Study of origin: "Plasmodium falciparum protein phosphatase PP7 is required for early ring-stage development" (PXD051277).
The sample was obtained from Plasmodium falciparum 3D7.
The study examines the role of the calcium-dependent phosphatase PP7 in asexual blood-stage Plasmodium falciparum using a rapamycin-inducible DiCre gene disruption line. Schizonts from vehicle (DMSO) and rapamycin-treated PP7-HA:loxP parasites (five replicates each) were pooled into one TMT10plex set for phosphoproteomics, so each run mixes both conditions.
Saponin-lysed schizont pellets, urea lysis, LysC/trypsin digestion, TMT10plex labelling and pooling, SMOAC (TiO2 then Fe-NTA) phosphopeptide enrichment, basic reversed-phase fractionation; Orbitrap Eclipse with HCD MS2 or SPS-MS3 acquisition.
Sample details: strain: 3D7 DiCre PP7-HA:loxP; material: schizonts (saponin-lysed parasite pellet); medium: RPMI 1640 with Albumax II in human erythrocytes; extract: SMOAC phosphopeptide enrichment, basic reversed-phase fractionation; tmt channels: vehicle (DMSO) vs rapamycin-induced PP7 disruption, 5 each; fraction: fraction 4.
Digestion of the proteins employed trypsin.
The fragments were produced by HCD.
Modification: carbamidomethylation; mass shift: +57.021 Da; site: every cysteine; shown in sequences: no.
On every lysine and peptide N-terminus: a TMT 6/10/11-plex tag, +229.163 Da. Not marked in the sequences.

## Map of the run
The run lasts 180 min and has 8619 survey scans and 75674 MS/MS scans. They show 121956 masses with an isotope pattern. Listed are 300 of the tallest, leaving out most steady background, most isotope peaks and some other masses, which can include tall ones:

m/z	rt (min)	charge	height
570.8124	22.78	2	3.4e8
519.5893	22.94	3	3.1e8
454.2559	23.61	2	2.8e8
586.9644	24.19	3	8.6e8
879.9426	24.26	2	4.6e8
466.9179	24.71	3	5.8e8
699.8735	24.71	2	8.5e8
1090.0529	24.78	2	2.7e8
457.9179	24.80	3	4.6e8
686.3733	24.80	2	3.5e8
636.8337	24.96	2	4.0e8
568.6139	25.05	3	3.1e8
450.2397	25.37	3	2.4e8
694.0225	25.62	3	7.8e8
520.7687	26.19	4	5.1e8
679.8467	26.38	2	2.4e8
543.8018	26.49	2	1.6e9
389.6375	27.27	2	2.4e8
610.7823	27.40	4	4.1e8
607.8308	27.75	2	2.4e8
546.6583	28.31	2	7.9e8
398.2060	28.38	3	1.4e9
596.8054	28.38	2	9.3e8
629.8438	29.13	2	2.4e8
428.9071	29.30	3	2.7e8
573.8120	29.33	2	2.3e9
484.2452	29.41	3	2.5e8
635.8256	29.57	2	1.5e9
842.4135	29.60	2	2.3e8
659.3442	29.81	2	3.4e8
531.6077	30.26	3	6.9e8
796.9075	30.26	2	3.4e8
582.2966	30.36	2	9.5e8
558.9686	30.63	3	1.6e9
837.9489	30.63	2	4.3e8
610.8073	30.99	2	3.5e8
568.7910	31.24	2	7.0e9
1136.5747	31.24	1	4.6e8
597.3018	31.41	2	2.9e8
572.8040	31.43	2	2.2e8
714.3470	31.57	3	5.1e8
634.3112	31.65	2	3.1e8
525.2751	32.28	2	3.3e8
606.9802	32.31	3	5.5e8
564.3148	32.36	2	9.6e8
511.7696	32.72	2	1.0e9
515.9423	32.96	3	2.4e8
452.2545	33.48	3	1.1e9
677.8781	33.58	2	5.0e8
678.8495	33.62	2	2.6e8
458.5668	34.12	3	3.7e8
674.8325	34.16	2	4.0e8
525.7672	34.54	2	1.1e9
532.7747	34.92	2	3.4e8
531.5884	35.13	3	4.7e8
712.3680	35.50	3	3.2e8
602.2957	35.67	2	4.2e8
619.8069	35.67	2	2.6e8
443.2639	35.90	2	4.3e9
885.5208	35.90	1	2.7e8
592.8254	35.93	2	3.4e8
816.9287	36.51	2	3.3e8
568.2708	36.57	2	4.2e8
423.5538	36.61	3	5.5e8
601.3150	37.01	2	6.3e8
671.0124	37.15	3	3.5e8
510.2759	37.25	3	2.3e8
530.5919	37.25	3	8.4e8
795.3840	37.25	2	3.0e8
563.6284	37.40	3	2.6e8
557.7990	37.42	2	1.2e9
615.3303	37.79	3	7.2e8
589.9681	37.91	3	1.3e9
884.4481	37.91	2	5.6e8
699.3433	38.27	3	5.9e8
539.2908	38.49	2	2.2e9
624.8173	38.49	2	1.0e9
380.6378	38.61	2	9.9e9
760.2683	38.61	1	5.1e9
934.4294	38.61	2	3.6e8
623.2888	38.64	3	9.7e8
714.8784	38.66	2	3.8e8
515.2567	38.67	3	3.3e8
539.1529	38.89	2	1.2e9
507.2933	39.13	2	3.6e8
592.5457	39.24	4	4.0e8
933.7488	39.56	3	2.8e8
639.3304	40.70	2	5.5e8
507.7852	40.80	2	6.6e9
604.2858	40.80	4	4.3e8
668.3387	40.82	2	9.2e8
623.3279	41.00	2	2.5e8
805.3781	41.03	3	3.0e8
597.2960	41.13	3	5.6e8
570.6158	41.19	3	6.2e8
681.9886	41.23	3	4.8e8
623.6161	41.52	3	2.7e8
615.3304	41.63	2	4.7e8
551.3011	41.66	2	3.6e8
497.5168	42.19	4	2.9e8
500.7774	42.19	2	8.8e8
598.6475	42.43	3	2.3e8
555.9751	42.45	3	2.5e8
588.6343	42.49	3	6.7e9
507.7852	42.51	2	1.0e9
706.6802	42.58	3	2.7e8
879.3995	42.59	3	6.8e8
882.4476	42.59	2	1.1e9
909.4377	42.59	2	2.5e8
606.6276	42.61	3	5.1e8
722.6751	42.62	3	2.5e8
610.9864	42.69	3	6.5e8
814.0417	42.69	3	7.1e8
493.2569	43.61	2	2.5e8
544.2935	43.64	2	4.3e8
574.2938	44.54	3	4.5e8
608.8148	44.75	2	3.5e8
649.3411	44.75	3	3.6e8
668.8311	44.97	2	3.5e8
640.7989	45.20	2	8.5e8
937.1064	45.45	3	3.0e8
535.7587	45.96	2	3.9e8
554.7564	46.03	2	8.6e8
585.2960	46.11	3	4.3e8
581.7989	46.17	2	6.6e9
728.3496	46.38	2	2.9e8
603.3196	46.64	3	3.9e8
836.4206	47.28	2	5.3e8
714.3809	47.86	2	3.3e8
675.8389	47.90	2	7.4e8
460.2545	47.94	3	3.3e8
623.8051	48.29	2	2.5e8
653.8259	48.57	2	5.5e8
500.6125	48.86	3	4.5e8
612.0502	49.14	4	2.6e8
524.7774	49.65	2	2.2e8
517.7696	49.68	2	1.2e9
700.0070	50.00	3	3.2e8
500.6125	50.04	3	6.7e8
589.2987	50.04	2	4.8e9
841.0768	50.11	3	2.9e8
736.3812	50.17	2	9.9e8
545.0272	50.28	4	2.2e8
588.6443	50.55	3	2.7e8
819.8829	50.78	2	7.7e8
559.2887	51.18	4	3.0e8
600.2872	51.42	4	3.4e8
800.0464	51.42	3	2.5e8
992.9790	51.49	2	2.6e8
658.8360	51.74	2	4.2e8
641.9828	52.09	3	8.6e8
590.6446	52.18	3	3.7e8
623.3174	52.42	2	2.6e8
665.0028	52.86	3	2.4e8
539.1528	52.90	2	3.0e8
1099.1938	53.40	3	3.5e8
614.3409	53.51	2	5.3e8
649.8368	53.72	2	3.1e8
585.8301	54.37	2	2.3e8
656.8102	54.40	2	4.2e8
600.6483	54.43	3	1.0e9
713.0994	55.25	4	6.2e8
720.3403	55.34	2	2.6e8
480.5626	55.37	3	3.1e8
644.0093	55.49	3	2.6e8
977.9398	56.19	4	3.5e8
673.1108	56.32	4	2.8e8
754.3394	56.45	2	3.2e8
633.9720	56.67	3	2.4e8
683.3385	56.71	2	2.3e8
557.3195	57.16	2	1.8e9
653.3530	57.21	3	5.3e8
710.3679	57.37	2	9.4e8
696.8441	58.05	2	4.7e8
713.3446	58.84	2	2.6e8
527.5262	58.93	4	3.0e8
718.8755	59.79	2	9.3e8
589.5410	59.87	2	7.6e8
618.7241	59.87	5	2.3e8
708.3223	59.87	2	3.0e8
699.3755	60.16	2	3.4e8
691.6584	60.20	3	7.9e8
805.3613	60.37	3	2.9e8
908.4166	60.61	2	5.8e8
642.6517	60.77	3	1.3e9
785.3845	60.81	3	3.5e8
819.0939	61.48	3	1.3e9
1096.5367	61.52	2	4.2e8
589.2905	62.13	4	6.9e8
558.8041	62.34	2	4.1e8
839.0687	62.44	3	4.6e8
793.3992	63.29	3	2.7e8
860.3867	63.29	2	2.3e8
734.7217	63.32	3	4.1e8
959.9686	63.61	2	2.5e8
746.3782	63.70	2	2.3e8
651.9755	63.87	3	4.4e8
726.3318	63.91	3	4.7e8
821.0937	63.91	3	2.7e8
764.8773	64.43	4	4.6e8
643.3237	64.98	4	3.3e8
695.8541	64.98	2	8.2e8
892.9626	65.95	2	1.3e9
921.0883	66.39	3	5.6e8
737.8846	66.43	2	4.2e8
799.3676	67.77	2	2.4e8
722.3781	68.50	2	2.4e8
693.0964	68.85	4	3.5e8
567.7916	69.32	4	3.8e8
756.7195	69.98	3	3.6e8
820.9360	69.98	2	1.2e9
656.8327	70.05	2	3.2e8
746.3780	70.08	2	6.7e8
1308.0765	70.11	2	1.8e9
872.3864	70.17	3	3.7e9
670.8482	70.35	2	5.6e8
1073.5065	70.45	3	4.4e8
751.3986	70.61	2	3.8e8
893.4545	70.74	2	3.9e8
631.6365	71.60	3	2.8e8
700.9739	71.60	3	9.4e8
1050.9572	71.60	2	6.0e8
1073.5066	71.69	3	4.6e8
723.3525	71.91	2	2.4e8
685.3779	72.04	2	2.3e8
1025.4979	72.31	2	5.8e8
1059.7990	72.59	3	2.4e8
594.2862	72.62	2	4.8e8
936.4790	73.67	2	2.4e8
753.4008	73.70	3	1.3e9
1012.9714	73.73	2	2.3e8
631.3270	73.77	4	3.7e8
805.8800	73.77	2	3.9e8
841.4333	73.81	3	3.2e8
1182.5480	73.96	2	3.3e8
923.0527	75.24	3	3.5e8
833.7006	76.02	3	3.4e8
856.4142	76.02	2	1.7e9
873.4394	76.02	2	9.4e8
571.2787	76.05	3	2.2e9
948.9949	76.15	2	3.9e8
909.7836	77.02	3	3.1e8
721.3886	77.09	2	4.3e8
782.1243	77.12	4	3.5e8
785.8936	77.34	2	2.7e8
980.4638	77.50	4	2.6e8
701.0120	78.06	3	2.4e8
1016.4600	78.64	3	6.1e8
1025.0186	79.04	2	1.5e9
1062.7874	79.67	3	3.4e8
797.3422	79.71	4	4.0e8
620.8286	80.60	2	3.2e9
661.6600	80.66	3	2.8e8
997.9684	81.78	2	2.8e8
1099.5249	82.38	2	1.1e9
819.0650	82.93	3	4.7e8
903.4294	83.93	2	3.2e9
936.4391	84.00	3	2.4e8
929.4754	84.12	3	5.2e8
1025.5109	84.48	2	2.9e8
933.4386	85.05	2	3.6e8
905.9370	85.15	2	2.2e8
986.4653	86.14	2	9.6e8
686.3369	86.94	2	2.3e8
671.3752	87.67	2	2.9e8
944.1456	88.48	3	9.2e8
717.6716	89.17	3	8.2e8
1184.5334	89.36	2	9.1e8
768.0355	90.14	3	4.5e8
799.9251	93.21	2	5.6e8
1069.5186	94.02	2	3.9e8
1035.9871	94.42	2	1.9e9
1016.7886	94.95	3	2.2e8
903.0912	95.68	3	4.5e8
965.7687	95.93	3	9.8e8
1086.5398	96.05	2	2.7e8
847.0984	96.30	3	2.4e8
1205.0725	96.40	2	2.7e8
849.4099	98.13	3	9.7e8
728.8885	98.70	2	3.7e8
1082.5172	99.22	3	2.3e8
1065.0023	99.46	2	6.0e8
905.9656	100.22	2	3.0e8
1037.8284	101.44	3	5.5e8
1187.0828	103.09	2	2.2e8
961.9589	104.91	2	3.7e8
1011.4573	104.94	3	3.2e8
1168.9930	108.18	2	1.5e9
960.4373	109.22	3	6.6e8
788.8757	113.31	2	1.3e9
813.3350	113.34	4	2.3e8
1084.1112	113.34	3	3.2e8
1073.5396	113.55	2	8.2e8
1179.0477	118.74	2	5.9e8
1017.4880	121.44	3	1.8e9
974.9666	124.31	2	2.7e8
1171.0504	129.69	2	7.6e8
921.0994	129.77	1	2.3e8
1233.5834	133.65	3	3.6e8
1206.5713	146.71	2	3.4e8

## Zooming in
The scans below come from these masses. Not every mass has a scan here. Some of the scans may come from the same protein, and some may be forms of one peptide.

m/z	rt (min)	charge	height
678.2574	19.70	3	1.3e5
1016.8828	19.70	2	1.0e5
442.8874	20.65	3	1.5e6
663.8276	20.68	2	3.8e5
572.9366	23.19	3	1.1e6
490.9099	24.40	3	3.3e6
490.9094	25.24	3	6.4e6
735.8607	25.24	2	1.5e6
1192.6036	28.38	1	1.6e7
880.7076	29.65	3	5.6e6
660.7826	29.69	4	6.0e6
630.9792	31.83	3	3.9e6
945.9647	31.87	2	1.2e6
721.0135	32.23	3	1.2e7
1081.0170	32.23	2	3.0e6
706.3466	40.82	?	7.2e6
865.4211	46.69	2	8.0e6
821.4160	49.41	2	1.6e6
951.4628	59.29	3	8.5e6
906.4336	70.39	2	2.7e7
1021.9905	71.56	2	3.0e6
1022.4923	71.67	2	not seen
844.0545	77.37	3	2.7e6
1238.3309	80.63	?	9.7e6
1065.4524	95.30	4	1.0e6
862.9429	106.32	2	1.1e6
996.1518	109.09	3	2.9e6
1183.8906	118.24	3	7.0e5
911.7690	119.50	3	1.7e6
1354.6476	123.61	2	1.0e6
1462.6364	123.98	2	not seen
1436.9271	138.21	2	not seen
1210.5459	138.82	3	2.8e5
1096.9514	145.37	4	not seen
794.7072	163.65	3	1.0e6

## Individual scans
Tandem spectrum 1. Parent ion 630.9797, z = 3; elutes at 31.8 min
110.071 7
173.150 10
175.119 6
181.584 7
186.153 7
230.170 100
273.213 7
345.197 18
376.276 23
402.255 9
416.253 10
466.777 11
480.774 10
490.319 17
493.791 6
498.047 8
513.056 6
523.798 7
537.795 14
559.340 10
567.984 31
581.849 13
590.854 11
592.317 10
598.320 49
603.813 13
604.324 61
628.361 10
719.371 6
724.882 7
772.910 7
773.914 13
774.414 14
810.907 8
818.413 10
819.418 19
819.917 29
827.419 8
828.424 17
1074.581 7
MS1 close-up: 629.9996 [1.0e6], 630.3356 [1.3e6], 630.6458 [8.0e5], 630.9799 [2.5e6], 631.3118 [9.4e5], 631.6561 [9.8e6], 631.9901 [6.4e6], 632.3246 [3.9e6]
Proposed peptides:
  DKEENCS(ph)NK, 99%
Source protein: Coiled-coil domain-containing protein 52 (PF3D7_0926800, Q8I2P1)
Explained peaks: y(1) = 376.276, y(2) = 490.319, b(1) = 345.197, b(3)²⁺ = 416.253, b(4)²⁺ = 480.774, b(5) = 1074.581, b(5)²⁺ = 537.795, y(3)-H3PO4 = 559.340, y(4)-H3PO4 = 719.371, y(8)-H3PO4²⁺ = 724.882, precursor-H3PO4³⁺ = 598.320, tag ion = 230.170

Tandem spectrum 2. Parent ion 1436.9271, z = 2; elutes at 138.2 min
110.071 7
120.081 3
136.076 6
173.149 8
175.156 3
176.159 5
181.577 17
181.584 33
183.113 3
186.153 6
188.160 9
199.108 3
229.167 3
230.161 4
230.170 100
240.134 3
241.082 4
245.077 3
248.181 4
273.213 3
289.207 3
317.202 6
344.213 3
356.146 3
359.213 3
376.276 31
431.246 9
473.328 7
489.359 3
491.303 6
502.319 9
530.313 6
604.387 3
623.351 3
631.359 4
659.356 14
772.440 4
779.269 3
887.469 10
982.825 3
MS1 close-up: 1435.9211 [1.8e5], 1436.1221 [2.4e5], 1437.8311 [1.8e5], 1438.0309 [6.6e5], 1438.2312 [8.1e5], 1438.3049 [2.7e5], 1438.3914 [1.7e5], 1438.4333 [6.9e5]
Proposed peptides: no peptide assigned

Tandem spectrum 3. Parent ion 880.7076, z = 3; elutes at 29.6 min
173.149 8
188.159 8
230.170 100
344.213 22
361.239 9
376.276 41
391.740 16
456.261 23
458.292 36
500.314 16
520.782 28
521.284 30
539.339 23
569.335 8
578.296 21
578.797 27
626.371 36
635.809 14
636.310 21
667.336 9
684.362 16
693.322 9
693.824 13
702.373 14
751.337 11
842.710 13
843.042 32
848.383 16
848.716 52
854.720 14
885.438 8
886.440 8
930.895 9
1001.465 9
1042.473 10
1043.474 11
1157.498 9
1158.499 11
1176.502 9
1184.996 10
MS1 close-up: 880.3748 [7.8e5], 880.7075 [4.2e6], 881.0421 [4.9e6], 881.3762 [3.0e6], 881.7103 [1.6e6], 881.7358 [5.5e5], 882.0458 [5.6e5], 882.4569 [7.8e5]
Proposed peptides:
  NRS(ph)DNEDDDDDEERSYK, 99%
Source protein: Splicing factor U2AF small subunit, putative (PF3D7_1119300, Q8IIH4)
Explained peaks: y(1) = 376.276, y(2) = 539.339, y(3) = 626.371, y(4)²⁺ = 391.740, y(5)²⁺ = 456.261, y(6)²⁺ = 520.782, y(7)²⁺ = 578.296, y(8)²⁺ = 635.809, y(9)²⁺ = 693.322, b(1) = 344.213, b(2) = 500.314, b(3)-H3PO4 = 569.335, b(4)-H3PO4 = 684.362, b(7)-H3PO4 = 1042.473, b(8)-H3PO4 = 1157.498, tag ion = 230.170, y(6)²⁺ isotope = 521.284, y(7)²⁺ isotope = 578.797, y(8)²⁺ isotope = 636.310, y(9)²⁺ isotope = 693.824, b(7)-H3PO4 isotope = 1043.474, b(8)-H3PO4 isotope = 1158.499

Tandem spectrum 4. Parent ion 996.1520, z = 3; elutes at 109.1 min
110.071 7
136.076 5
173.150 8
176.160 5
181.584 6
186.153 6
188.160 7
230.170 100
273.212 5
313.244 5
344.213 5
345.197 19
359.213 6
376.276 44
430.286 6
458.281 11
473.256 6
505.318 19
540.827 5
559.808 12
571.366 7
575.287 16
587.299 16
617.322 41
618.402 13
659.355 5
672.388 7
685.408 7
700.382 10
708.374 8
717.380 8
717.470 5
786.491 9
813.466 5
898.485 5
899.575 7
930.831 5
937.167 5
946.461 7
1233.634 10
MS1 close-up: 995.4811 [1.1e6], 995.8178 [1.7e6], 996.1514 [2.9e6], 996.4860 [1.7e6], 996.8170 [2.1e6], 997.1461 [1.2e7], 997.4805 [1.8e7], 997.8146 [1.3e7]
Proposed peptides:
  DILNNEENEIIS(ph)DKYS(ph)DK, 55%
  other, 45%
Source protein: Coiled-coil domain-containing protein 52 (PF3D7_0926800, Q8I2P1), if the peptide is right
Explained peaks: y(1) = 376.276, b(1) = 345.197, b(2) = 458.281, b(3) = 571.366, b(4) = 685.408, y(5)-H3PO4²⁺ = 540.827, a(2) = 430.286, Imm-Y = 136.076, tag ion = 230.170

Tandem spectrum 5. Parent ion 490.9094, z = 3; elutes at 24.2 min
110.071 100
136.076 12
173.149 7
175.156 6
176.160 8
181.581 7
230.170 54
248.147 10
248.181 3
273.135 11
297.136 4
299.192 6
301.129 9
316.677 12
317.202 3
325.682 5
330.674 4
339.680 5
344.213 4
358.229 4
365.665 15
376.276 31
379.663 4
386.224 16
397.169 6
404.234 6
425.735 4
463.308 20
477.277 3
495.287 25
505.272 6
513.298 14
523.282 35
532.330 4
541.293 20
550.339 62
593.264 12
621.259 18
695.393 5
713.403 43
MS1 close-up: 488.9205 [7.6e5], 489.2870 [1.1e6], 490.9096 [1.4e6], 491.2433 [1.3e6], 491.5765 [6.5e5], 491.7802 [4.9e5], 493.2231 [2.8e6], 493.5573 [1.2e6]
Proposed peptides:
  SS(ph)HHYSSK, 55%
  S(ph)SHHYSSK, 45%
Source protein: Splicing factor U2AF small subunit, putative (PF3D7_1119300, Q8IIH4)
Explained peaks (first sequence): y(1) = 376.276, y(2) = 463.308, y(3) = 550.339, y(4) = 713.403, y(5)²⁺ = 425.735, b(1) = 317.202, b(3) = 621.259, b(4)²⁺ = 379.663, y(3)-H2O = 532.330, y(4)-H2O = 695.393, b(2)-H3PO4 = 386.224, b(3)-H3PO4 = 523.282, b(4)-H3PO4²⁺ = 330.674, a(3) = 593.264, int. HY-CO = 273.135, int. HY = 301.129, Imm-H = 110.071, Imm-Y = 136.076, tag ion = 230.170

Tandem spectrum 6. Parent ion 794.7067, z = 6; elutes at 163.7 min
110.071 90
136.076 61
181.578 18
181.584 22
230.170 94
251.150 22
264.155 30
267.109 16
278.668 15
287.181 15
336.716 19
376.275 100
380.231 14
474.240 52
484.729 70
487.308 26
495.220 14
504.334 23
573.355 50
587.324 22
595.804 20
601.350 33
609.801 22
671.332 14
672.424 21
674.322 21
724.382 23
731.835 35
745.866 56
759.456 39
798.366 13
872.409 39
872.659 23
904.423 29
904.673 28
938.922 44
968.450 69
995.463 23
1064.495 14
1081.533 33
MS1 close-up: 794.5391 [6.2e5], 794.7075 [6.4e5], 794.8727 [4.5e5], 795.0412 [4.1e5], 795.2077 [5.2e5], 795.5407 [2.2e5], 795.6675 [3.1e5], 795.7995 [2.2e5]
Proposed peptides: no reliable match

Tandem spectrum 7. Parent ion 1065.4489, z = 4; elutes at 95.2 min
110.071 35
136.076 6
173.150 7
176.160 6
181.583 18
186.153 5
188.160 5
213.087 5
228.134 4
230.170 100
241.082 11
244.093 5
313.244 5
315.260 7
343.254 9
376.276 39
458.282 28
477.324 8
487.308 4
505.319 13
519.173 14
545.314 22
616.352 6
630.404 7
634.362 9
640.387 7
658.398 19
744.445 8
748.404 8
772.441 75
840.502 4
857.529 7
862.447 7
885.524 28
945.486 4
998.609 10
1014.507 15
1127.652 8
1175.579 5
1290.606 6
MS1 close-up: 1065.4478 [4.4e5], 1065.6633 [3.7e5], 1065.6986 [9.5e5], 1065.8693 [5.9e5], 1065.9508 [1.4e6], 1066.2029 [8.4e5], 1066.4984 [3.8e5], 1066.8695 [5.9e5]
Proposed peptides:
  IDSLNILENEGNENHHQTNNNHS(ph)DS(ph)T(ph)NNEEK, 35%
  IDSLNILENEGNENHHQT(ph)NNNHS(ph)DST(ph)NNEEK, 20%
  IDSLNILENEGNENHHQT(ph)NNNHSDS(ph)T(ph)NNEEK, 15%
  IDSLNILENEGNENHHQT(ph)NNNHS(ph)DS(ph)TNNEEK, 5%
  other, 25%
Source protein: ubiquitinyl hydrolase 1 (PF3D7_1111900, Q8IIP4), if the peptide is right
Explained peaks (first sequence): y(1) = 376.276, y(2) = 505.319, y(3) = 634.362, y(4) = 748.404, y(5) = 862.447, b(1) = 343.254, b(2) = 458.282, b(3) = 545.314, b(4) = 658.398, b(5) = 772.441, b(6) = 885.524, b(7) = 998.609, b(8) = 1127.652, y(2)-H2O = 487.308, y(3)-H2O = 616.352, y(6)-H3PO4 = 945.486, b(4)-H2O = 640.387, a(1) = 315.260, a(4) = 630.404, a(5) = 744.445, a(6) = 857.529, int. LN = 228.134, int. EN = 244.093, Imm-H = 110.071, tag ion = 230.170

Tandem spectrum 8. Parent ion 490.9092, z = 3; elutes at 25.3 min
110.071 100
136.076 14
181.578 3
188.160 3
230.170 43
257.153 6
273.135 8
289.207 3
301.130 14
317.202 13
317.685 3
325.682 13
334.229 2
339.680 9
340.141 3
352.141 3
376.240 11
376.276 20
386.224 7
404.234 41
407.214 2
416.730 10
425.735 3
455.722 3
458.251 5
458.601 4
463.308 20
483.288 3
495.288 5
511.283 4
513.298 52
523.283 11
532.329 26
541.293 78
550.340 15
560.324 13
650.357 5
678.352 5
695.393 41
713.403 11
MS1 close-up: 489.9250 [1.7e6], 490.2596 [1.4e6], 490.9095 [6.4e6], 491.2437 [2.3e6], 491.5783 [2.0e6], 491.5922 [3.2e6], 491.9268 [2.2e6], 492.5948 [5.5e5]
Proposed peptides:
  SSHHYS(ph)SK, 98%
Source protein: Splicing factor U2AF small subunit, putative (PF3D7_1119300, Q8IIH4)
Explained peaks: y(1) = 376.276, y(2) = 463.308, b(1) = 317.202, b(2) = 404.234, b(3) = 541.293, b(4) = 678.352, b(4)²⁺ = 339.680, y(3)-H3PO4 = 532.329, y(4)-H3PO4 = 695.393, y(5)-H3PO4²⁺ = 416.730, b(2)-H2O = 386.224, b(3)-H2O = 523.283, b(6)-H3PO4²⁺ = 455.722, a(1) = 289.207, a(2) = 376.240, a(3) = 513.298, a(4) = 650.357, precursor-H3PO4³⁺ = 458.251, int. HY-CO = 273.135, int. HY = 301.130, Imm-H = 110.071, Imm-Y = 136.076, tag ion = 230.170

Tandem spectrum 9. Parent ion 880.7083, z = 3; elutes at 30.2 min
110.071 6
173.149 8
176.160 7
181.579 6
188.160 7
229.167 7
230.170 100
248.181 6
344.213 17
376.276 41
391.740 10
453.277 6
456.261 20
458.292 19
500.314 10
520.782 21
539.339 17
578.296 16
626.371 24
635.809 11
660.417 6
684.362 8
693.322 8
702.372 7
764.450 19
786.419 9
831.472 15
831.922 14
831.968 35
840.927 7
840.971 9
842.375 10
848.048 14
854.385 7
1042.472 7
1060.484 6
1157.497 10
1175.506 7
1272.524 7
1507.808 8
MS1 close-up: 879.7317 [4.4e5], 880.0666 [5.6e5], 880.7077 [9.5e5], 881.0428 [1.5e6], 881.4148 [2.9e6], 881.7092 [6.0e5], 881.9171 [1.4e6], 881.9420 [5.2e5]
The same precursor as scan 3. Shared peaks include scan 3's y(2), y(3), y(4)²⁺, y(5)²⁺, y(6)²⁺, y(7)²⁺, y(8)²⁺ and y(9)²⁺.
Proposed peptides:
  NRS(ph)DNEDDDDDEERSYK, 99%
Source protein: Splicing factor U2AF small subunit, putative (PF3D7_1119300, Q8IIH4)
Explained peaks: y(1) = 376.276, y(2) = 539.339, y(3) = 626.371, y(4)²⁺ = 391.740, y(5)²⁺ = 456.261, y(6)²⁺ = 520.782, y(7)²⁺ = 578.296, y(8)²⁺ = 635.809, y(9)²⁺ = 693.322, b(1) = 344.213, b(2) = 500.314, b(4)-H3PO4 = 684.362, b(7)-H3PO4 = 1042.472, b(8)-H3PO4 = 1157.497, b(9)-H3PO4 = 1272.524, precursor-H3PO4³⁺ = 848.048, tag ion = 230.170

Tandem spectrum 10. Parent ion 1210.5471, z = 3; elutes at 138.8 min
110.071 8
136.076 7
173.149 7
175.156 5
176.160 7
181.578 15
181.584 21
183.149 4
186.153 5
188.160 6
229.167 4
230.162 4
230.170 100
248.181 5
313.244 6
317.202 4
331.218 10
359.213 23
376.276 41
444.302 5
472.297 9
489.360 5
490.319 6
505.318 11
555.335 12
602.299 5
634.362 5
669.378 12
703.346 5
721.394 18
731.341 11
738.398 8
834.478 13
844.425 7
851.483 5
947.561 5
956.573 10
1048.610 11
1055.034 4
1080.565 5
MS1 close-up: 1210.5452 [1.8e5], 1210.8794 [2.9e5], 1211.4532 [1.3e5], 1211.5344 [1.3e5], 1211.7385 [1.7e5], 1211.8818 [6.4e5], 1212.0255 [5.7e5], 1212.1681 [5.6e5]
Proposed peptides:
  ELT(ph)NS(ph)LCS(ph)NKS(ph)QNNNVTILSEEK, 85%
  other, 15%
Source protein: Coiled-coil domain-containing protein 52 (PF3D7_0926800, Q8I2P1)
Explained peaks: y(1) = 376.276, y(2) = 505.318, y(3) = 634.362, y(4) = 721.394, y(5) = 834.478, y(6) = 947.561, y(7) = 1048.610, b(1) = 359.213, b(2) = 472.297, b(3)-H3PO4 = 555.335, b(4)-H3PO4 = 669.378, a(1) = 331.218, a(2) = 444.302, tag ion = 230.170

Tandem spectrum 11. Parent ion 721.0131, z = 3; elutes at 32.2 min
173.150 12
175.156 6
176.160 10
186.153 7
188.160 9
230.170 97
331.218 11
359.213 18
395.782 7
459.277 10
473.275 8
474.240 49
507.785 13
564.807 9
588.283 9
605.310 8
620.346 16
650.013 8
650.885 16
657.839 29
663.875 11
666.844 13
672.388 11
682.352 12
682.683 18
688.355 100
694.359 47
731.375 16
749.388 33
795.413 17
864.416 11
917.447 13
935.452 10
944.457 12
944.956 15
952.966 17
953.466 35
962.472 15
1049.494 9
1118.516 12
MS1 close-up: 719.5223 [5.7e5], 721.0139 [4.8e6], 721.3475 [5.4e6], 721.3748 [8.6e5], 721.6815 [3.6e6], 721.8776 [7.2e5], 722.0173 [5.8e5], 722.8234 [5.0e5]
Proposed peptides:
  EDNKS(ph)NADEKED, 99%
Source protein: Splicing factor U2AF small subunit, putative (PF3D7_1119300, Q8IIH4)
Explained peaks: y(3) = 620.346, y(4) = 749.388, y(5) = 864.416, y(6) = 935.452, y(7) = 1049.494, b(1) = 359.213, b(2) = 474.240, b(3) = 588.283, b(4)²⁺ = 473.275, y(4)-H2O = 731.375, y(6)-H2O = 917.447, y(8)-H3PO4 = 1118.516, y(10)-H3PO4²⁺ = 795.413, b(5)-H3PO4²⁺ = 507.785, b(6)-H3PO4²⁺ = 564.807, b(8)-H3PO4²⁺ = 657.839, a(1) = 331.218, precursor-H3PO4³⁺ = 688.355, tag ion = 230.170

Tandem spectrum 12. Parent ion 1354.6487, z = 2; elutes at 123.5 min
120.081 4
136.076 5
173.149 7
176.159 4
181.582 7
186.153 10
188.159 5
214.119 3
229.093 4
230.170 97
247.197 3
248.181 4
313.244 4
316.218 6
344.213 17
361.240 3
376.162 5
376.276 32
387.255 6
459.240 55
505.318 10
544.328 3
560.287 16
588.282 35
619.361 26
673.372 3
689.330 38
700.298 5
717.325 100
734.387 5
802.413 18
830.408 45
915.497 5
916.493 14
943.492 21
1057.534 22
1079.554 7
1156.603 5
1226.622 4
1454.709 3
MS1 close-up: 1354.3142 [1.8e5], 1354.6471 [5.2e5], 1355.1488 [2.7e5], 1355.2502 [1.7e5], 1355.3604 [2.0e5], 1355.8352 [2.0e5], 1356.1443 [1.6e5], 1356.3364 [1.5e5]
Proposed peptides:
  NDEEIINVNNFYLS(ph)DNEK, 99%
Source protein: Coiled-coil domain-containing protein 52 (PF3D7_0926800, Q8I2P1)
Explained peaks: y(1) = 376.276, y(2) = 505.318, y(3) = 619.361, y(4) = 734.387, b(1) = 344.213, b(2) = 459.240, b(3) = 588.282, b(4) = 717.325, b(5) = 830.408, b(6) = 943.492, b(7) = 1057.534, b(8) = 1156.603, y(6)-H3PO4 = 916.493, y(7)-H3PO4 = 1079.554, y(8)-H3PO4 = 1226.622, y(10)-H3PO4 = 1454.709, b(4)-NH3 = 700.298, a(1) = 316.218, a(3) = 560.287, a(4) = 689.330, a(5) = 802.413, a(6) = 915.497, int. NV = 214.119, int. NN = 229.093, int. NNF = 376.162, Imm-F = 120.081, Imm-Y = 136.076, tag ion = 230.170

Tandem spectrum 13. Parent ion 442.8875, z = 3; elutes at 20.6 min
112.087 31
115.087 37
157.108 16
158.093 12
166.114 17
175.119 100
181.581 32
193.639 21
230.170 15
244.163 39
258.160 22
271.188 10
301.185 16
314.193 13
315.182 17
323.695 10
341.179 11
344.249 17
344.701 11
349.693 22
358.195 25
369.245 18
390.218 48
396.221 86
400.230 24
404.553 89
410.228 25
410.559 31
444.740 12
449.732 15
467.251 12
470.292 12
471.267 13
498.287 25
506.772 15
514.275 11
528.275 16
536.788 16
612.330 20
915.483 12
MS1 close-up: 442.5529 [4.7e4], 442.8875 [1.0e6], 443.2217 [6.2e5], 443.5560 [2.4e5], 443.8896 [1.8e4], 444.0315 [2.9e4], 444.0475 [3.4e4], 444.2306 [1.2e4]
Proposed peptides:
  RENS(ph)AERR, 99%
Source protein: Splicing factor U2AF small subunit, putative (PF3D7_1119300, Q8IIH4)
Explained peaks: y(1) = 175.119, y(2)²⁺ = 166.114, b(1)²⁺ = 193.639, b(2)²⁺ = 258.160, b(3)²⁺ = 315.182, y(1)-H2O = 157.108, y(1)-NH3 = 158.093, y(2)-NH3 = 314.193, y(4)-NH3 = 514.275, b(2)-NH3 = 498.287, b(3)-NH3 = 612.330, b(4)-H3PO4²⁺ = 349.693, b(6)-H3PO4²⁺ = 449.732, precursor-H3PO4³⁺ = 410.228, Imm-R-NH3 = 112.087, tag ion = 230.170, precursor-H3PO4³⁺ isotope = 410.559

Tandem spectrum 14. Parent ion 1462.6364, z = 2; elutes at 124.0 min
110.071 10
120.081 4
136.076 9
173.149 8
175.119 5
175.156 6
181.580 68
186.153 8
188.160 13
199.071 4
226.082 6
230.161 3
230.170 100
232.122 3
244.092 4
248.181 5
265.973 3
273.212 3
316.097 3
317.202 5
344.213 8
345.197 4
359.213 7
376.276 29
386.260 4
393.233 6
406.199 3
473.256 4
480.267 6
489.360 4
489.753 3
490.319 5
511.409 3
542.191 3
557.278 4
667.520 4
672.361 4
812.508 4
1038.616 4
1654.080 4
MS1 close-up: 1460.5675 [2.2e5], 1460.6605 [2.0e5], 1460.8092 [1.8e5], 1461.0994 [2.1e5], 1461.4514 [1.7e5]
Proposed peptides: not identified

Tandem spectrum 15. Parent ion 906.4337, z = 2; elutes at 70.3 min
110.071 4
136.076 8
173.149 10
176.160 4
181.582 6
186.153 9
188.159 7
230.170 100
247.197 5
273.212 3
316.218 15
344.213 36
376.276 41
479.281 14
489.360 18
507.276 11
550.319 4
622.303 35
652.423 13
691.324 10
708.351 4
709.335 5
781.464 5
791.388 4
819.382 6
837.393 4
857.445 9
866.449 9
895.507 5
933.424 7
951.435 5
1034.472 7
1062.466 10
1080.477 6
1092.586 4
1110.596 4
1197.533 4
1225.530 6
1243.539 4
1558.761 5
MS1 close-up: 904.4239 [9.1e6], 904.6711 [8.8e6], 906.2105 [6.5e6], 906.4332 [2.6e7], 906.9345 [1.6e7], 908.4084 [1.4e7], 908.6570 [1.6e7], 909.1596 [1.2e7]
Proposed peptides:
  NYDS(ph)QNEYLK, 99%
Source protein: Coiled-coil domain-containing protein 52 (PF3D7_0926800, Q8I2P1)
Explained peaks: y(1) = 376.276, y(2) = 489.360, y(3) = 652.423, y(4) = 781.464, y(5) = 895.507, b(1) = 344.213, b(2) = 507.276, b(3) = 622.303, y(7)-H3PO4 = 1092.586, b(4)-H3PO4 = 691.324, b(5)-H3PO4 = 819.382, b(6)-H3PO4 = 933.424, b(7)-H3PO4 = 1062.466, b(8)-H3PO4 = 1225.530, a(1) = 316.218, a(2) = 479.281, precursor-H3PO4²⁺ = 857.445, Imm-Y = 136.076, tag ion = 230.170

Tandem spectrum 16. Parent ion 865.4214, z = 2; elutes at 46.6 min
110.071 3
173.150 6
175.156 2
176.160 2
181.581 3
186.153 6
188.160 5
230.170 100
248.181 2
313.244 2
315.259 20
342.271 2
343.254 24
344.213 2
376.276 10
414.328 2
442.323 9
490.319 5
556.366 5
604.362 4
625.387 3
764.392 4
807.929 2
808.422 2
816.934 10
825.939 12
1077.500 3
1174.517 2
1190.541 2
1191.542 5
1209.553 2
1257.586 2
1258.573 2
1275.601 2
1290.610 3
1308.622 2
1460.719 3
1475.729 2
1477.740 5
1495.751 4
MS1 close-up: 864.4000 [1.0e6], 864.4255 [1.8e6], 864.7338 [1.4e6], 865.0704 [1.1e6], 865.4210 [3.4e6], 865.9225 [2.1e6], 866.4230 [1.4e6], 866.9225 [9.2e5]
Proposed peptides:
  IVNS(ph)NECNNK, 99%
Source protein: Coiled-coil domain-containing protein 52 (PF3D7_0926800, Q8I2P1)
Explained peaks: y(1) = 376.276, y(2) = 490.319, y(3) = 604.362, y(4) = 764.392, b(1) = 343.254, b(2) = 442.323, b(3) = 556.366, y(8)-H3PO4 = 1190.541, b(4)-H3PO4 = 625.387, a(1) = 315.259, a(2) = 414.328, tag ion = 230.170

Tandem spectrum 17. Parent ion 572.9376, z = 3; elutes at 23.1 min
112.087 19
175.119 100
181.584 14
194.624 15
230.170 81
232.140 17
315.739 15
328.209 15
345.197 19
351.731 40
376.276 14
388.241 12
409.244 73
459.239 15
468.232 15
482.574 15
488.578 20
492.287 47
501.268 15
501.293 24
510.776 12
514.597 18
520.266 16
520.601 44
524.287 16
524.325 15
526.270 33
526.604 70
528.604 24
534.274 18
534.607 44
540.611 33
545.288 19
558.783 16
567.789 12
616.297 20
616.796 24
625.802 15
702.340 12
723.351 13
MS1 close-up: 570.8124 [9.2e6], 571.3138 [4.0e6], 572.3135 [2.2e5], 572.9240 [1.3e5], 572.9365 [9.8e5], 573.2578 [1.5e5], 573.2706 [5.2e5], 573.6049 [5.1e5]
Proposed peptides:
  KDDS(ph)DDDGRR, 99%
Source protein: Splicing factor U2AF small subunit, putative (PF3D7_1119300, Q8IIH4)
Explained peaks: y(1) = 175.119, y(3) = 388.241, y(3)²⁺ = 194.624, b(2)²⁺ = 351.731, b(3)²⁺ = 409.244, b(5)-H3PO4²⁺ = 501.268, b(6)-H3PO4²⁺ = 558.783, b(7)-H3PO4²⁺ = 616.297, Imm-R-NH3 = 112.087, tag ion = 230.170, b(7)-H3PO4²⁺ isotope = 616.796

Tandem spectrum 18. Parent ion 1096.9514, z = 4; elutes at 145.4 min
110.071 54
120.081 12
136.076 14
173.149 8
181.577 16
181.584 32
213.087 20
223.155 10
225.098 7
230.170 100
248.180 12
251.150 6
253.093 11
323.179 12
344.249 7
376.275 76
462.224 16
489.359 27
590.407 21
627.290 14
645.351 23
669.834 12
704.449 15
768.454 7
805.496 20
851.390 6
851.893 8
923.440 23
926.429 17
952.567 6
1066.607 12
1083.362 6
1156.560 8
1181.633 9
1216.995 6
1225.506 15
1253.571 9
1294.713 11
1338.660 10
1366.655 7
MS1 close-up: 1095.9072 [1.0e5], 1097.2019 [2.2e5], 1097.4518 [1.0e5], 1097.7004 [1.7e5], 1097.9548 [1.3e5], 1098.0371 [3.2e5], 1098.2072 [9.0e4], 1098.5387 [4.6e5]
Proposed peptides:
  RSGDYDNFS(ph)IHT(ph)DDTS(ph)YS(ph)DDHILDNFTNTLK, 20%
  RSGDYDNFS(ph)IHTDDT(ph)S(ph)YS(ph)DDHILDNFTNTLK, 15%
  RSGDYDNFS(ph)IHT(ph)DDT(ph)SYS(ph)DDHILDNFTNTLK, 15%
  RSGDYDNFS(ph)IHT(ph)DDT(ph)S(ph)YSDDHILDNFTNTLK, 15%
  other, 35%
Source protein: Coiled-coil domain-containing protein 52 (PF3D7_0926800, Q8I2P1), if the peptide is right
Explained peaks (first sequence): y(1) = 376.275, y(2) = 489.359, y(3) = 590.407, y(4) = 704.449, y(5) = 805.496, y(6) = 952.567, y(7) = 1066.607, y(8) = 1181.633, y(9) = 1294.713, b(4) = 645.351, b(4)²⁺ = 323.179, b(6) = 923.440, b(6)²⁺ = 462.224, b(9)-H3PO4 = 1253.571, b(9)-H3PO4²⁺ = 627.290, b(10)-H3PO4 = 1366.655, int. IH-CO = 223.155, int. DH-CO = 225.098, int. IH = 251.150, int. DH = 253.093, Imm-H = 110.071, Imm-F = 120.081, Imm-Y = 136.076, tag ion = 230.170

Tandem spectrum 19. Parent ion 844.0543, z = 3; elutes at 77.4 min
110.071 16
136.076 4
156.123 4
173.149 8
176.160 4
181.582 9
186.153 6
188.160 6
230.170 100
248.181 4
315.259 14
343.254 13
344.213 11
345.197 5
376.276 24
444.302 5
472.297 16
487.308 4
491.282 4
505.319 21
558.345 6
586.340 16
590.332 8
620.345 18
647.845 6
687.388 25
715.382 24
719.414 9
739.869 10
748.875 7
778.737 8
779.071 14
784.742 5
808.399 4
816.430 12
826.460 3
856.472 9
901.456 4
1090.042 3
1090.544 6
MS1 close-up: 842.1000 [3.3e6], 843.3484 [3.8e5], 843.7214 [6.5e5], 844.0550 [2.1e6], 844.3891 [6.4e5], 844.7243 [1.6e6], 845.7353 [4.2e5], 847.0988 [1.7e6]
Proposed peptides:
  NFKFS(ph)DDS(ph)DHVDEK, 99%
Source protein: Uncharacterized protein (PF3D7_0404600, Q8I1Y3)
Explained peaks: y(1) = 376.276, y(2) = 505.319, y(3) = 620.345, y(4) = 719.414, y(5) = 856.472, b(1) = 344.213, b(2) = 491.282, y(2)-H2O = 487.308, b(6)-H3PO4²⁺ = 590.332, b(7)-H3PO4²⁺ = 647.845, Imm-H = 110.071, tag ion = 230.170

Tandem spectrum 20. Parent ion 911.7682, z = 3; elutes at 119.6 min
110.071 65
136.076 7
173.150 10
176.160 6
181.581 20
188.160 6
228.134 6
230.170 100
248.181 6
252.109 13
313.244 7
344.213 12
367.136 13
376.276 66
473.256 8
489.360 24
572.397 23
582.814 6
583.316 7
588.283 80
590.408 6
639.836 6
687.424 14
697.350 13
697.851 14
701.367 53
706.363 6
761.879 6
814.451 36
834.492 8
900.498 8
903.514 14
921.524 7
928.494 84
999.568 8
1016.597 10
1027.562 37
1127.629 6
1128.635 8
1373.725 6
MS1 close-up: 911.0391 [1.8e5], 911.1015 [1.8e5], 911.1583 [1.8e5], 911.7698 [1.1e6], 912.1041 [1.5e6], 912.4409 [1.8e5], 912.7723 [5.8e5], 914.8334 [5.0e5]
Proposed peptides:
  NEDILNVHNDQLS(ph)FDT(ph)IK, 99%
Source protein: Coiled-coil domain-containing protein 52 (PF3D7_0926800, Q8I2P1)
Explained peaks: y(1) = 376.276, y(2) = 489.360, b(1) = 344.213, b(2) = 473.256, b(3) = 588.283, b(4) = 701.367, b(5) = 814.451, b(6) = 928.494, b(7) = 1027.562, b(8)²⁺ = 582.814, b(9)²⁺ = 639.836, b(10)²⁺ = 697.350, y(3)-H3PO4 = 572.397, y(4)-H3PO4 = 687.424, y(5)-H3PO4 = 834.492, a(6) = 900.498, a(7) = 999.568, int. LN = 228.134, int. HN = 252.109, int. HND = 367.136, Imm-H = 110.071, tag ion = 230.170, b(8)²⁺ isotope = 583.316, b(10)²⁺ isotope = 697.851

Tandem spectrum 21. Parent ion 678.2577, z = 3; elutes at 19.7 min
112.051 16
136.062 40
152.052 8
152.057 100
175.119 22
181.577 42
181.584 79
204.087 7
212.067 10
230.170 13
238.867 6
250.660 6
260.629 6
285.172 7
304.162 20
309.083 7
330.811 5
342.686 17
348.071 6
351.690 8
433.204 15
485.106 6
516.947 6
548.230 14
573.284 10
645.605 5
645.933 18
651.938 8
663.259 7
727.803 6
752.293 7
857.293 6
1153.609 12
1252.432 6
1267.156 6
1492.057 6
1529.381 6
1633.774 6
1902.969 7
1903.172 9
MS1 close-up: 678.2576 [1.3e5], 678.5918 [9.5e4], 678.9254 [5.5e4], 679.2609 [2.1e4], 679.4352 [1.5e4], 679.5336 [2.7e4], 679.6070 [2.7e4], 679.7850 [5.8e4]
Proposed peptides:
  NRS(ph)DNEDDDDDEER, 99%
Source protein: Splicing factor U2AF small subunit, putative (PF3D7_1119300, Q8IIH4)
Explained peaks: y(1) = 175.119, y(2) = 304.162, y(3) = 433.204, y(4) = 548.230, y(5) = 663.259, b(2)²⁺ = 250.660, b(3)-H3PO4²⁺ = 285.172, b(4)-H3PO4²⁺ = 342.686, tag ion = 230.170

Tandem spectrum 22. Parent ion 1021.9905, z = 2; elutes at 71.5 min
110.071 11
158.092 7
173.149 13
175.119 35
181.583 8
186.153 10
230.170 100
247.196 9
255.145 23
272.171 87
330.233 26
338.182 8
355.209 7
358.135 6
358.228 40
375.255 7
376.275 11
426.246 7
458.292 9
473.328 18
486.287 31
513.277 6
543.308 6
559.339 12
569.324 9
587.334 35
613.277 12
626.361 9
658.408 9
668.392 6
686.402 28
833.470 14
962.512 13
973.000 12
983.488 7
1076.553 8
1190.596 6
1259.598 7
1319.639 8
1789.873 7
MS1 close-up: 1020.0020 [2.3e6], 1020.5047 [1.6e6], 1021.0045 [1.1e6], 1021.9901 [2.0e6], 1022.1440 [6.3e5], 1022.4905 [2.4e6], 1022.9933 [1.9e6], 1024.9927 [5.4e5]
Proposed peptides:
  QQTVFENNEISAT(ph)PR, 98%
Source protein: DNA helicase (PF3D7_1211700, Q8I5T4)
Explained peaks: y(1) = 175.119, y(2) = 272.171, b(1) = 358.228, b(2) = 486.287, b(3) = 587.334, b(4) = 686.402, b(5) = 833.470, b(6) = 962.512, b(7) = 1076.553, b(8) = 1190.596, b(9) = 1319.639, y(1)-NH3 = 158.092, y(2)-NH3 = 255.145, y(3)-H3PO4 = 355.209, y(4)-H3PO4 = 426.246, y(5)-H3PO4 = 513.277, y(6)-H3PO4 = 626.361, y(9)-H3PO4 = 983.488, y(11)-H3PO4 = 1259.598, b(3)-H2O = 569.324, b(4)-H2O = 668.392, a(1) = 330.233, a(2) = 458.292, a(3) = 559.339, a(4) = 658.408, precursor-H3PO4²⁺ = 973.000, int. ENN = 358.135, tag ion = 230.170

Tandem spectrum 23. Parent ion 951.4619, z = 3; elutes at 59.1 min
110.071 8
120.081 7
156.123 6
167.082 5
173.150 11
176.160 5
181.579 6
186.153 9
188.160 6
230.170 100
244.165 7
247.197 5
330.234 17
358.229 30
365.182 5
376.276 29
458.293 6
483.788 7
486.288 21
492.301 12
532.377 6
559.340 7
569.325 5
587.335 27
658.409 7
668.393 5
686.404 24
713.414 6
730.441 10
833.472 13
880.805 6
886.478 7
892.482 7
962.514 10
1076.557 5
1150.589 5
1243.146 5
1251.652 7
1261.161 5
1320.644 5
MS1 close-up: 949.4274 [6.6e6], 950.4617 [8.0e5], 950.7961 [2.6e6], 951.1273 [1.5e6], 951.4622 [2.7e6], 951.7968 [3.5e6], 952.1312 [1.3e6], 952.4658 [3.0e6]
Relative to scan 22, this peptide measures about 809.40 Da heavier. The peaks in common include that scan's b(1), b(2), b(3), b(4), b(5), b(6) and b(7).
Proposed peptides:
  QQTVFENNEISAT(ph)PRS(ph)ERK, 75%
  QQTVFENNEIS(ph)ATPRS(ph)ERK, 20%
Source protein: DNA helicase (PF3D7_1211700, Q8I5T4)
Explained peaks (first sequence): y(1) = 376.276, y(2) = 532.377, b(1) = 358.229, b(2) = 486.288, b(3) = 587.335, b(4) = 686.404, b(5) = 833.472, b(6) = 962.514, b(7) = 1076.557, y(4)-H3PO4 = 730.441, y(6)-H3PO4²⁺ = 492.301, b(3)-H2O = 569.325, b(4)-H2O = 668.393, a(1) = 330.234, a(2) = 458.293, a(3) = 559.340, a(4) = 658.409, Imm-F = 120.081, tag ion = 230.170

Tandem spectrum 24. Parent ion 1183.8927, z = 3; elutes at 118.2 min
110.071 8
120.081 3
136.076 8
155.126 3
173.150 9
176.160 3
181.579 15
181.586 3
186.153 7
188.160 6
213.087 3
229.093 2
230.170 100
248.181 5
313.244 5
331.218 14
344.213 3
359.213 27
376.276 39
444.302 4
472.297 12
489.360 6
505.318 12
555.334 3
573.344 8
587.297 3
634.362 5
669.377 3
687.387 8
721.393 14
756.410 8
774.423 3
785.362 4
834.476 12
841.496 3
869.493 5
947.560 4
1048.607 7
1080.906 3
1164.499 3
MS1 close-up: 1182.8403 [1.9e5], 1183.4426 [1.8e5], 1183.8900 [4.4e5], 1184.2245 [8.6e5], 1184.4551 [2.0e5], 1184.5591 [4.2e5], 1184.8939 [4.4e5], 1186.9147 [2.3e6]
Relative to scan 10, the neutral mass is about 79.96 Da lighter. The peaks in common include scan 10's b(2), y(1), y(2), y(3), y(4), y(5), y(6) and y(7).
Proposed peptides:
  ELTNS(ph)LCS(ph)NKS(ph)QNNNVTILSEEK, 65%
  other, 35%
Source protein: Coiled-coil domain-containing protein 52 (PF3D7_0926800, Q8I2P1), if the peptide is right
Explained peaks: y(1) = 376.276, y(2) = 505.318, y(3) = 634.362, y(4) = 721.393, y(5) = 834.476, y(6) = 947.560, y(7) = 1048.607, b(1) = 359.213, b(2) = 472.297, b(3) = 573.344, b(4) = 687.387, b(3)-H2O = 555.334, b(4)-H2O = 669.377, b(5)-H3PO4 = 756.410, b(6)-H3PO4 = 869.493, a(1) = 331.218, a(2) = 444.302, int. NN = 229.093, tag ion = 230.170

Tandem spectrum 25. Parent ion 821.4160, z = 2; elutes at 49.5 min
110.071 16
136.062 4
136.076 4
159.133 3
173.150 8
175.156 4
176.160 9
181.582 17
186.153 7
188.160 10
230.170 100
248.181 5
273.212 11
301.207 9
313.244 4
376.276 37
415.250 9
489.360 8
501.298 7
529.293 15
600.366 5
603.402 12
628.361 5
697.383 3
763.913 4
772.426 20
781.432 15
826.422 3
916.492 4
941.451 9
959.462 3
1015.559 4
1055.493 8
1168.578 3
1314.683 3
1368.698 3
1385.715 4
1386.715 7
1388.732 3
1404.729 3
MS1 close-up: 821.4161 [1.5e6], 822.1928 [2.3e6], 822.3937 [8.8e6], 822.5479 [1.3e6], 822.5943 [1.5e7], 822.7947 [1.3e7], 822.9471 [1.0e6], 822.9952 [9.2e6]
Proposed peptides:
  ANNVS(ph)EDNIK, 99%
Source protein: Uncharacterized protein (PF3D7_1360400, A0A5K1K912)
Explained peaks: y(1) = 376.276, y(2) = 489.360, y(3) = 603.402, b(1) = 301.207, b(2) = 415.250, b(3) = 529.293, b(4) = 628.361, y(6)-H3PO4 = 916.492, y(7)-H3PO4 = 1015.559, b(5)-H3PO4 = 697.383, b(6)-H3PO4 = 826.422, b(7)-H3PO4 = 941.451, b(8)-H3PO4 = 1055.493, b(9)-H3PO4 = 1168.578, a(1) = 273.212, a(3) = 501.298, a(4) = 600.366, precursor-H3PO4²⁺ = 772.426, tag ion = 230.170

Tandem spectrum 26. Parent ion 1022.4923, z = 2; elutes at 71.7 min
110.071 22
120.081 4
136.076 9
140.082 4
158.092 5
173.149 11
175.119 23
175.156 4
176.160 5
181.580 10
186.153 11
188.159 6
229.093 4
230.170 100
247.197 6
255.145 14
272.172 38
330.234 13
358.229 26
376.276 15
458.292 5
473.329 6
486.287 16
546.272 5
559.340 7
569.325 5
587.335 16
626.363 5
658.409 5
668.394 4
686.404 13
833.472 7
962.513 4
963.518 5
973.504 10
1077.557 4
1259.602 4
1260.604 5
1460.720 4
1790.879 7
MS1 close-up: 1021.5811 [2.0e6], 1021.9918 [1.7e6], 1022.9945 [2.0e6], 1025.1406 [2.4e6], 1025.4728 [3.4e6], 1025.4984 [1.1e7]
Proposed peptides:
  QQTVFENNEISAT(ph)PR with an M+1 precursor, 85%
  QQTVFENNEIS(ph)ATPR with an M+1 precursor, 15%
Source protein: DNA helicase (PF3D7_1211700, Q8I5T4)
Explained peaks (first sequence): y(1) = 175.119, y(2) = 272.172, b(1) = 358.229, b(2) = 486.287, b(3) = 587.335, b(4) = 686.404, b(5) = 833.472, b(6) = 962.513, y(1)-NH3 = 158.092, y(2)-NH3 = 255.145, y(6)-H3PO4 = 626.363, y(11)-H3PO4 = 1259.602, b(3)-H2O = 569.325, b(4)-H2O = 668.394, a(1) = 330.234, a(2) = 458.292, a(3) = 559.340, a(4) = 658.409, int. NN = 229.093, Imm-F = 120.081, tag ion = 230.170, b(6) isotope = 963.518, y(11)-H3PO4 isotope = 1260.604

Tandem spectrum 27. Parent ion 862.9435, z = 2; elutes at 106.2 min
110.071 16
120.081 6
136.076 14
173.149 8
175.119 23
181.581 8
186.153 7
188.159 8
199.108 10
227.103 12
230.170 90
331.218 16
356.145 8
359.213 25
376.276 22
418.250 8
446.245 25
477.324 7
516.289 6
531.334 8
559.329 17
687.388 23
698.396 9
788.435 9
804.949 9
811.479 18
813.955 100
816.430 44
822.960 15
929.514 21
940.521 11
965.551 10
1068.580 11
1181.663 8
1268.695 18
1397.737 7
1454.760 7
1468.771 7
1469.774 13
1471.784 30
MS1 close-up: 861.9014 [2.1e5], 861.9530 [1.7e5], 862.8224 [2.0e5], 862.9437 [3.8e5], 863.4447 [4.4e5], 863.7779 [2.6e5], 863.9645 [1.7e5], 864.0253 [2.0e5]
Proposed peptides:
  ESLQEIIS(ph)NQVR, 99%
Source protein: Coiled-coil domain-containing protein 52 (PF3D7_0926800, Q8I2P1)
Explained peaks: y(1) = 175.119, y(4) = 516.289, b(1) = 359.213, b(2) = 446.245, b(3) = 559.329, b(4) = 687.388, b(5) = 816.430, b(6) = 929.514, y(6)-H3PO4 = 698.396, y(7)-H3PO4 = 811.479, y(8)-H3PO4 = 940.521, y(9)-H3PO4 = 1068.580, y(10)-H3PO4 = 1181.663, y(11)-H3PO4 = 1268.695, a(1) = 331.218, a(2) = 418.250, a(3) = 531.334, a(5) = 788.435, precursor-H3PO4²⁺ = 813.955, tag ion = 230.170

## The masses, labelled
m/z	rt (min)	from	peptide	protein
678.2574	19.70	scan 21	NRS(ph)DNEDDDDDEER	Splicing factor U2AF small subunit, putative (Q8IIH4)
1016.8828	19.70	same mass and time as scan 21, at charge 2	NRS(ph)DNEDDDDDEER	Splicing factor U2AF small subunit, putative (Q8IIH4)
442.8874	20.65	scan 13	RENS(ph)AERR	Splicing factor U2AF small subunit, putative (Q8IIH4)
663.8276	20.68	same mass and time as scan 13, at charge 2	RENS(ph)AERR	Splicing factor U2AF small subunit, putative (Q8IIH4)
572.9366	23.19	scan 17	KDDS(ph)DDDGRR	Splicing factor U2AF small subunit, putative (Q8IIH4)
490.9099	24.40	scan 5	SS(ph)HHYSSK (site uncertain)	Splicing factor U2AF small subunit, putative (Q8IIH4)
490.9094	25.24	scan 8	SSHHYS(ph)SK	Splicing factor U2AF small subunit, putative (Q8IIH4)
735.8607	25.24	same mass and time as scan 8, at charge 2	SSHHYS(ph)SK	Splicing factor U2AF small subunit, putative (Q8IIH4)
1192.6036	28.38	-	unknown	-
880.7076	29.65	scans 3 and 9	NRS(ph)DNEDDDDDEERSYK	Splicing factor U2AF small subunit, putative (Q8IIH4)
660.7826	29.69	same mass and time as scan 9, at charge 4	NRS(ph)DNEDDDDDEERSYK	Splicing factor U2AF small subunit, putative (Q8IIH4)
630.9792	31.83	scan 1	DKEENCS(ph)NK	Coiled-coil domain-containing protein 52 (Q8I2P1)
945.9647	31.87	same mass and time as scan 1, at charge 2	DKEENCS(ph)NK	Coiled-coil domain-containing protein 52 (Q8I2P1)
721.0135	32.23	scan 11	EDNKS(ph)NADEKED	Splicing factor U2AF small subunit, putative (Q8IIH4)
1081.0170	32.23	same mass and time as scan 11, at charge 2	EDNKS(ph)NADEKED	Splicing factor U2AF small subunit, putative (Q8IIH4)
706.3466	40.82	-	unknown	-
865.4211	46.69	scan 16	IVNS(ph)NECNNK	Coiled-coil domain-containing protein 52 (Q8I2P1)
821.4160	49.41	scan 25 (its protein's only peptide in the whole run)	ANNVS(ph)EDNIK	Uncharacterized protein (A0A5K1K912) (rests on one peptide)
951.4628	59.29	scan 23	QQTVFENNEISAT(ph)PRS(ph)ERK (site uncertain)	DNA helicase (Q8I5T4)
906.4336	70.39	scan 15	NYDS(ph)QNEYLK	Coiled-coil domain-containing protein 52 (Q8I2P1)
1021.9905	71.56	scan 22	QQTVFENNEISAT(ph)PR	DNA helicase (Q8I5T4)
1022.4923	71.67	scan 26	QQTVFENNEISAT(ph)PR with an M+1 precursor (site uncertain)	DNA helicase (Q8I5T4)
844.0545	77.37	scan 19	NFKFS(ph)DDS(ph)DHVDEK	Uncharacterized protein (Q8I1Y3)
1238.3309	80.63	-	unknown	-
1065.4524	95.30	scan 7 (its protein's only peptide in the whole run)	IDSLNILENEGNENHHQTNNNHS(ph)DS(ph)T(ph)NNEEK (only a guess)	ubiquitinyl hydrolase 1 (Q8IIP4), if the peptide is right (rests on one peptide)
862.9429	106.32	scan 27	ESLQEIIS(ph)NQVR	Coiled-coil domain-containing protein 52 (Q8I2P1)
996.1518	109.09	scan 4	DILNNEENEIIS(ph)DKYS(ph)DK (uncertain)	Coiled-coil domain-containing protein 52 (Q8I2P1), if the peptide is right
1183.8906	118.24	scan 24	ELTNS(ph)LCS(ph)NKS(ph)QNNNVTILSEEK (uncertain)	Coiled-coil domain-containing protein 52 (Q8I2P1), if the peptide is right
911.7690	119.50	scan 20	NEDILNVHNDQLS(ph)FDT(ph)IK	Coiled-coil domain-containing protein 52 (Q8I2P1)
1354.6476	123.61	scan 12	NDEEIINVNNFYLS(ph)DNEK	Coiled-coil domain-containing protein 52 (Q8I2P1)
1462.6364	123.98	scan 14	unknown	-
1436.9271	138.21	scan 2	unknown	-
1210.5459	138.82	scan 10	ELT(ph)NS(ph)LCS(ph)NKS(ph)QNNNVTILSEEK	Coiled-coil domain-containing protein 52 (Q8I2P1)
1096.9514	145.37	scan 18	RSGDYDNFS(ph)IHT(ph)DDTS(ph)YS(ph)DDHILDNFTNTLK (only a guess)	Coiled-coil domain-containing protein 52 (Q8I2P1), if the peptide is right
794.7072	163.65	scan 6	unknown	-

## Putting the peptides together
- Scans 1, 10, 12, 15, 16, 20 and 27: 7 peptides of Coiled-coil domain-containing protein 52 (PF3D7_0926800, Q8I2P1). These scans cover residues 48-57, 88-105, 262-284, 904-921, 969-978, 1157-1165 and 1207-1218 of its 1225 residues. Scans 4, 18 and 24 may belong here too.
- Scans 3, 5, 8, 9, 11, 13, 17 and 21: 6 peptides of Splicing factor U2AF small subunit, putative (PF3D7_1119300, Q8IIH4). These scans cover residues 203-212, 228-235, 238-254, 258-265 and 283-294 of its 294 residues.
- Scans 22, 23 and 26: 2 peptides of DNA helicase (PF3D7_1211700, Q8I5T4). These scans cover residues 83-101 of its 758 residues.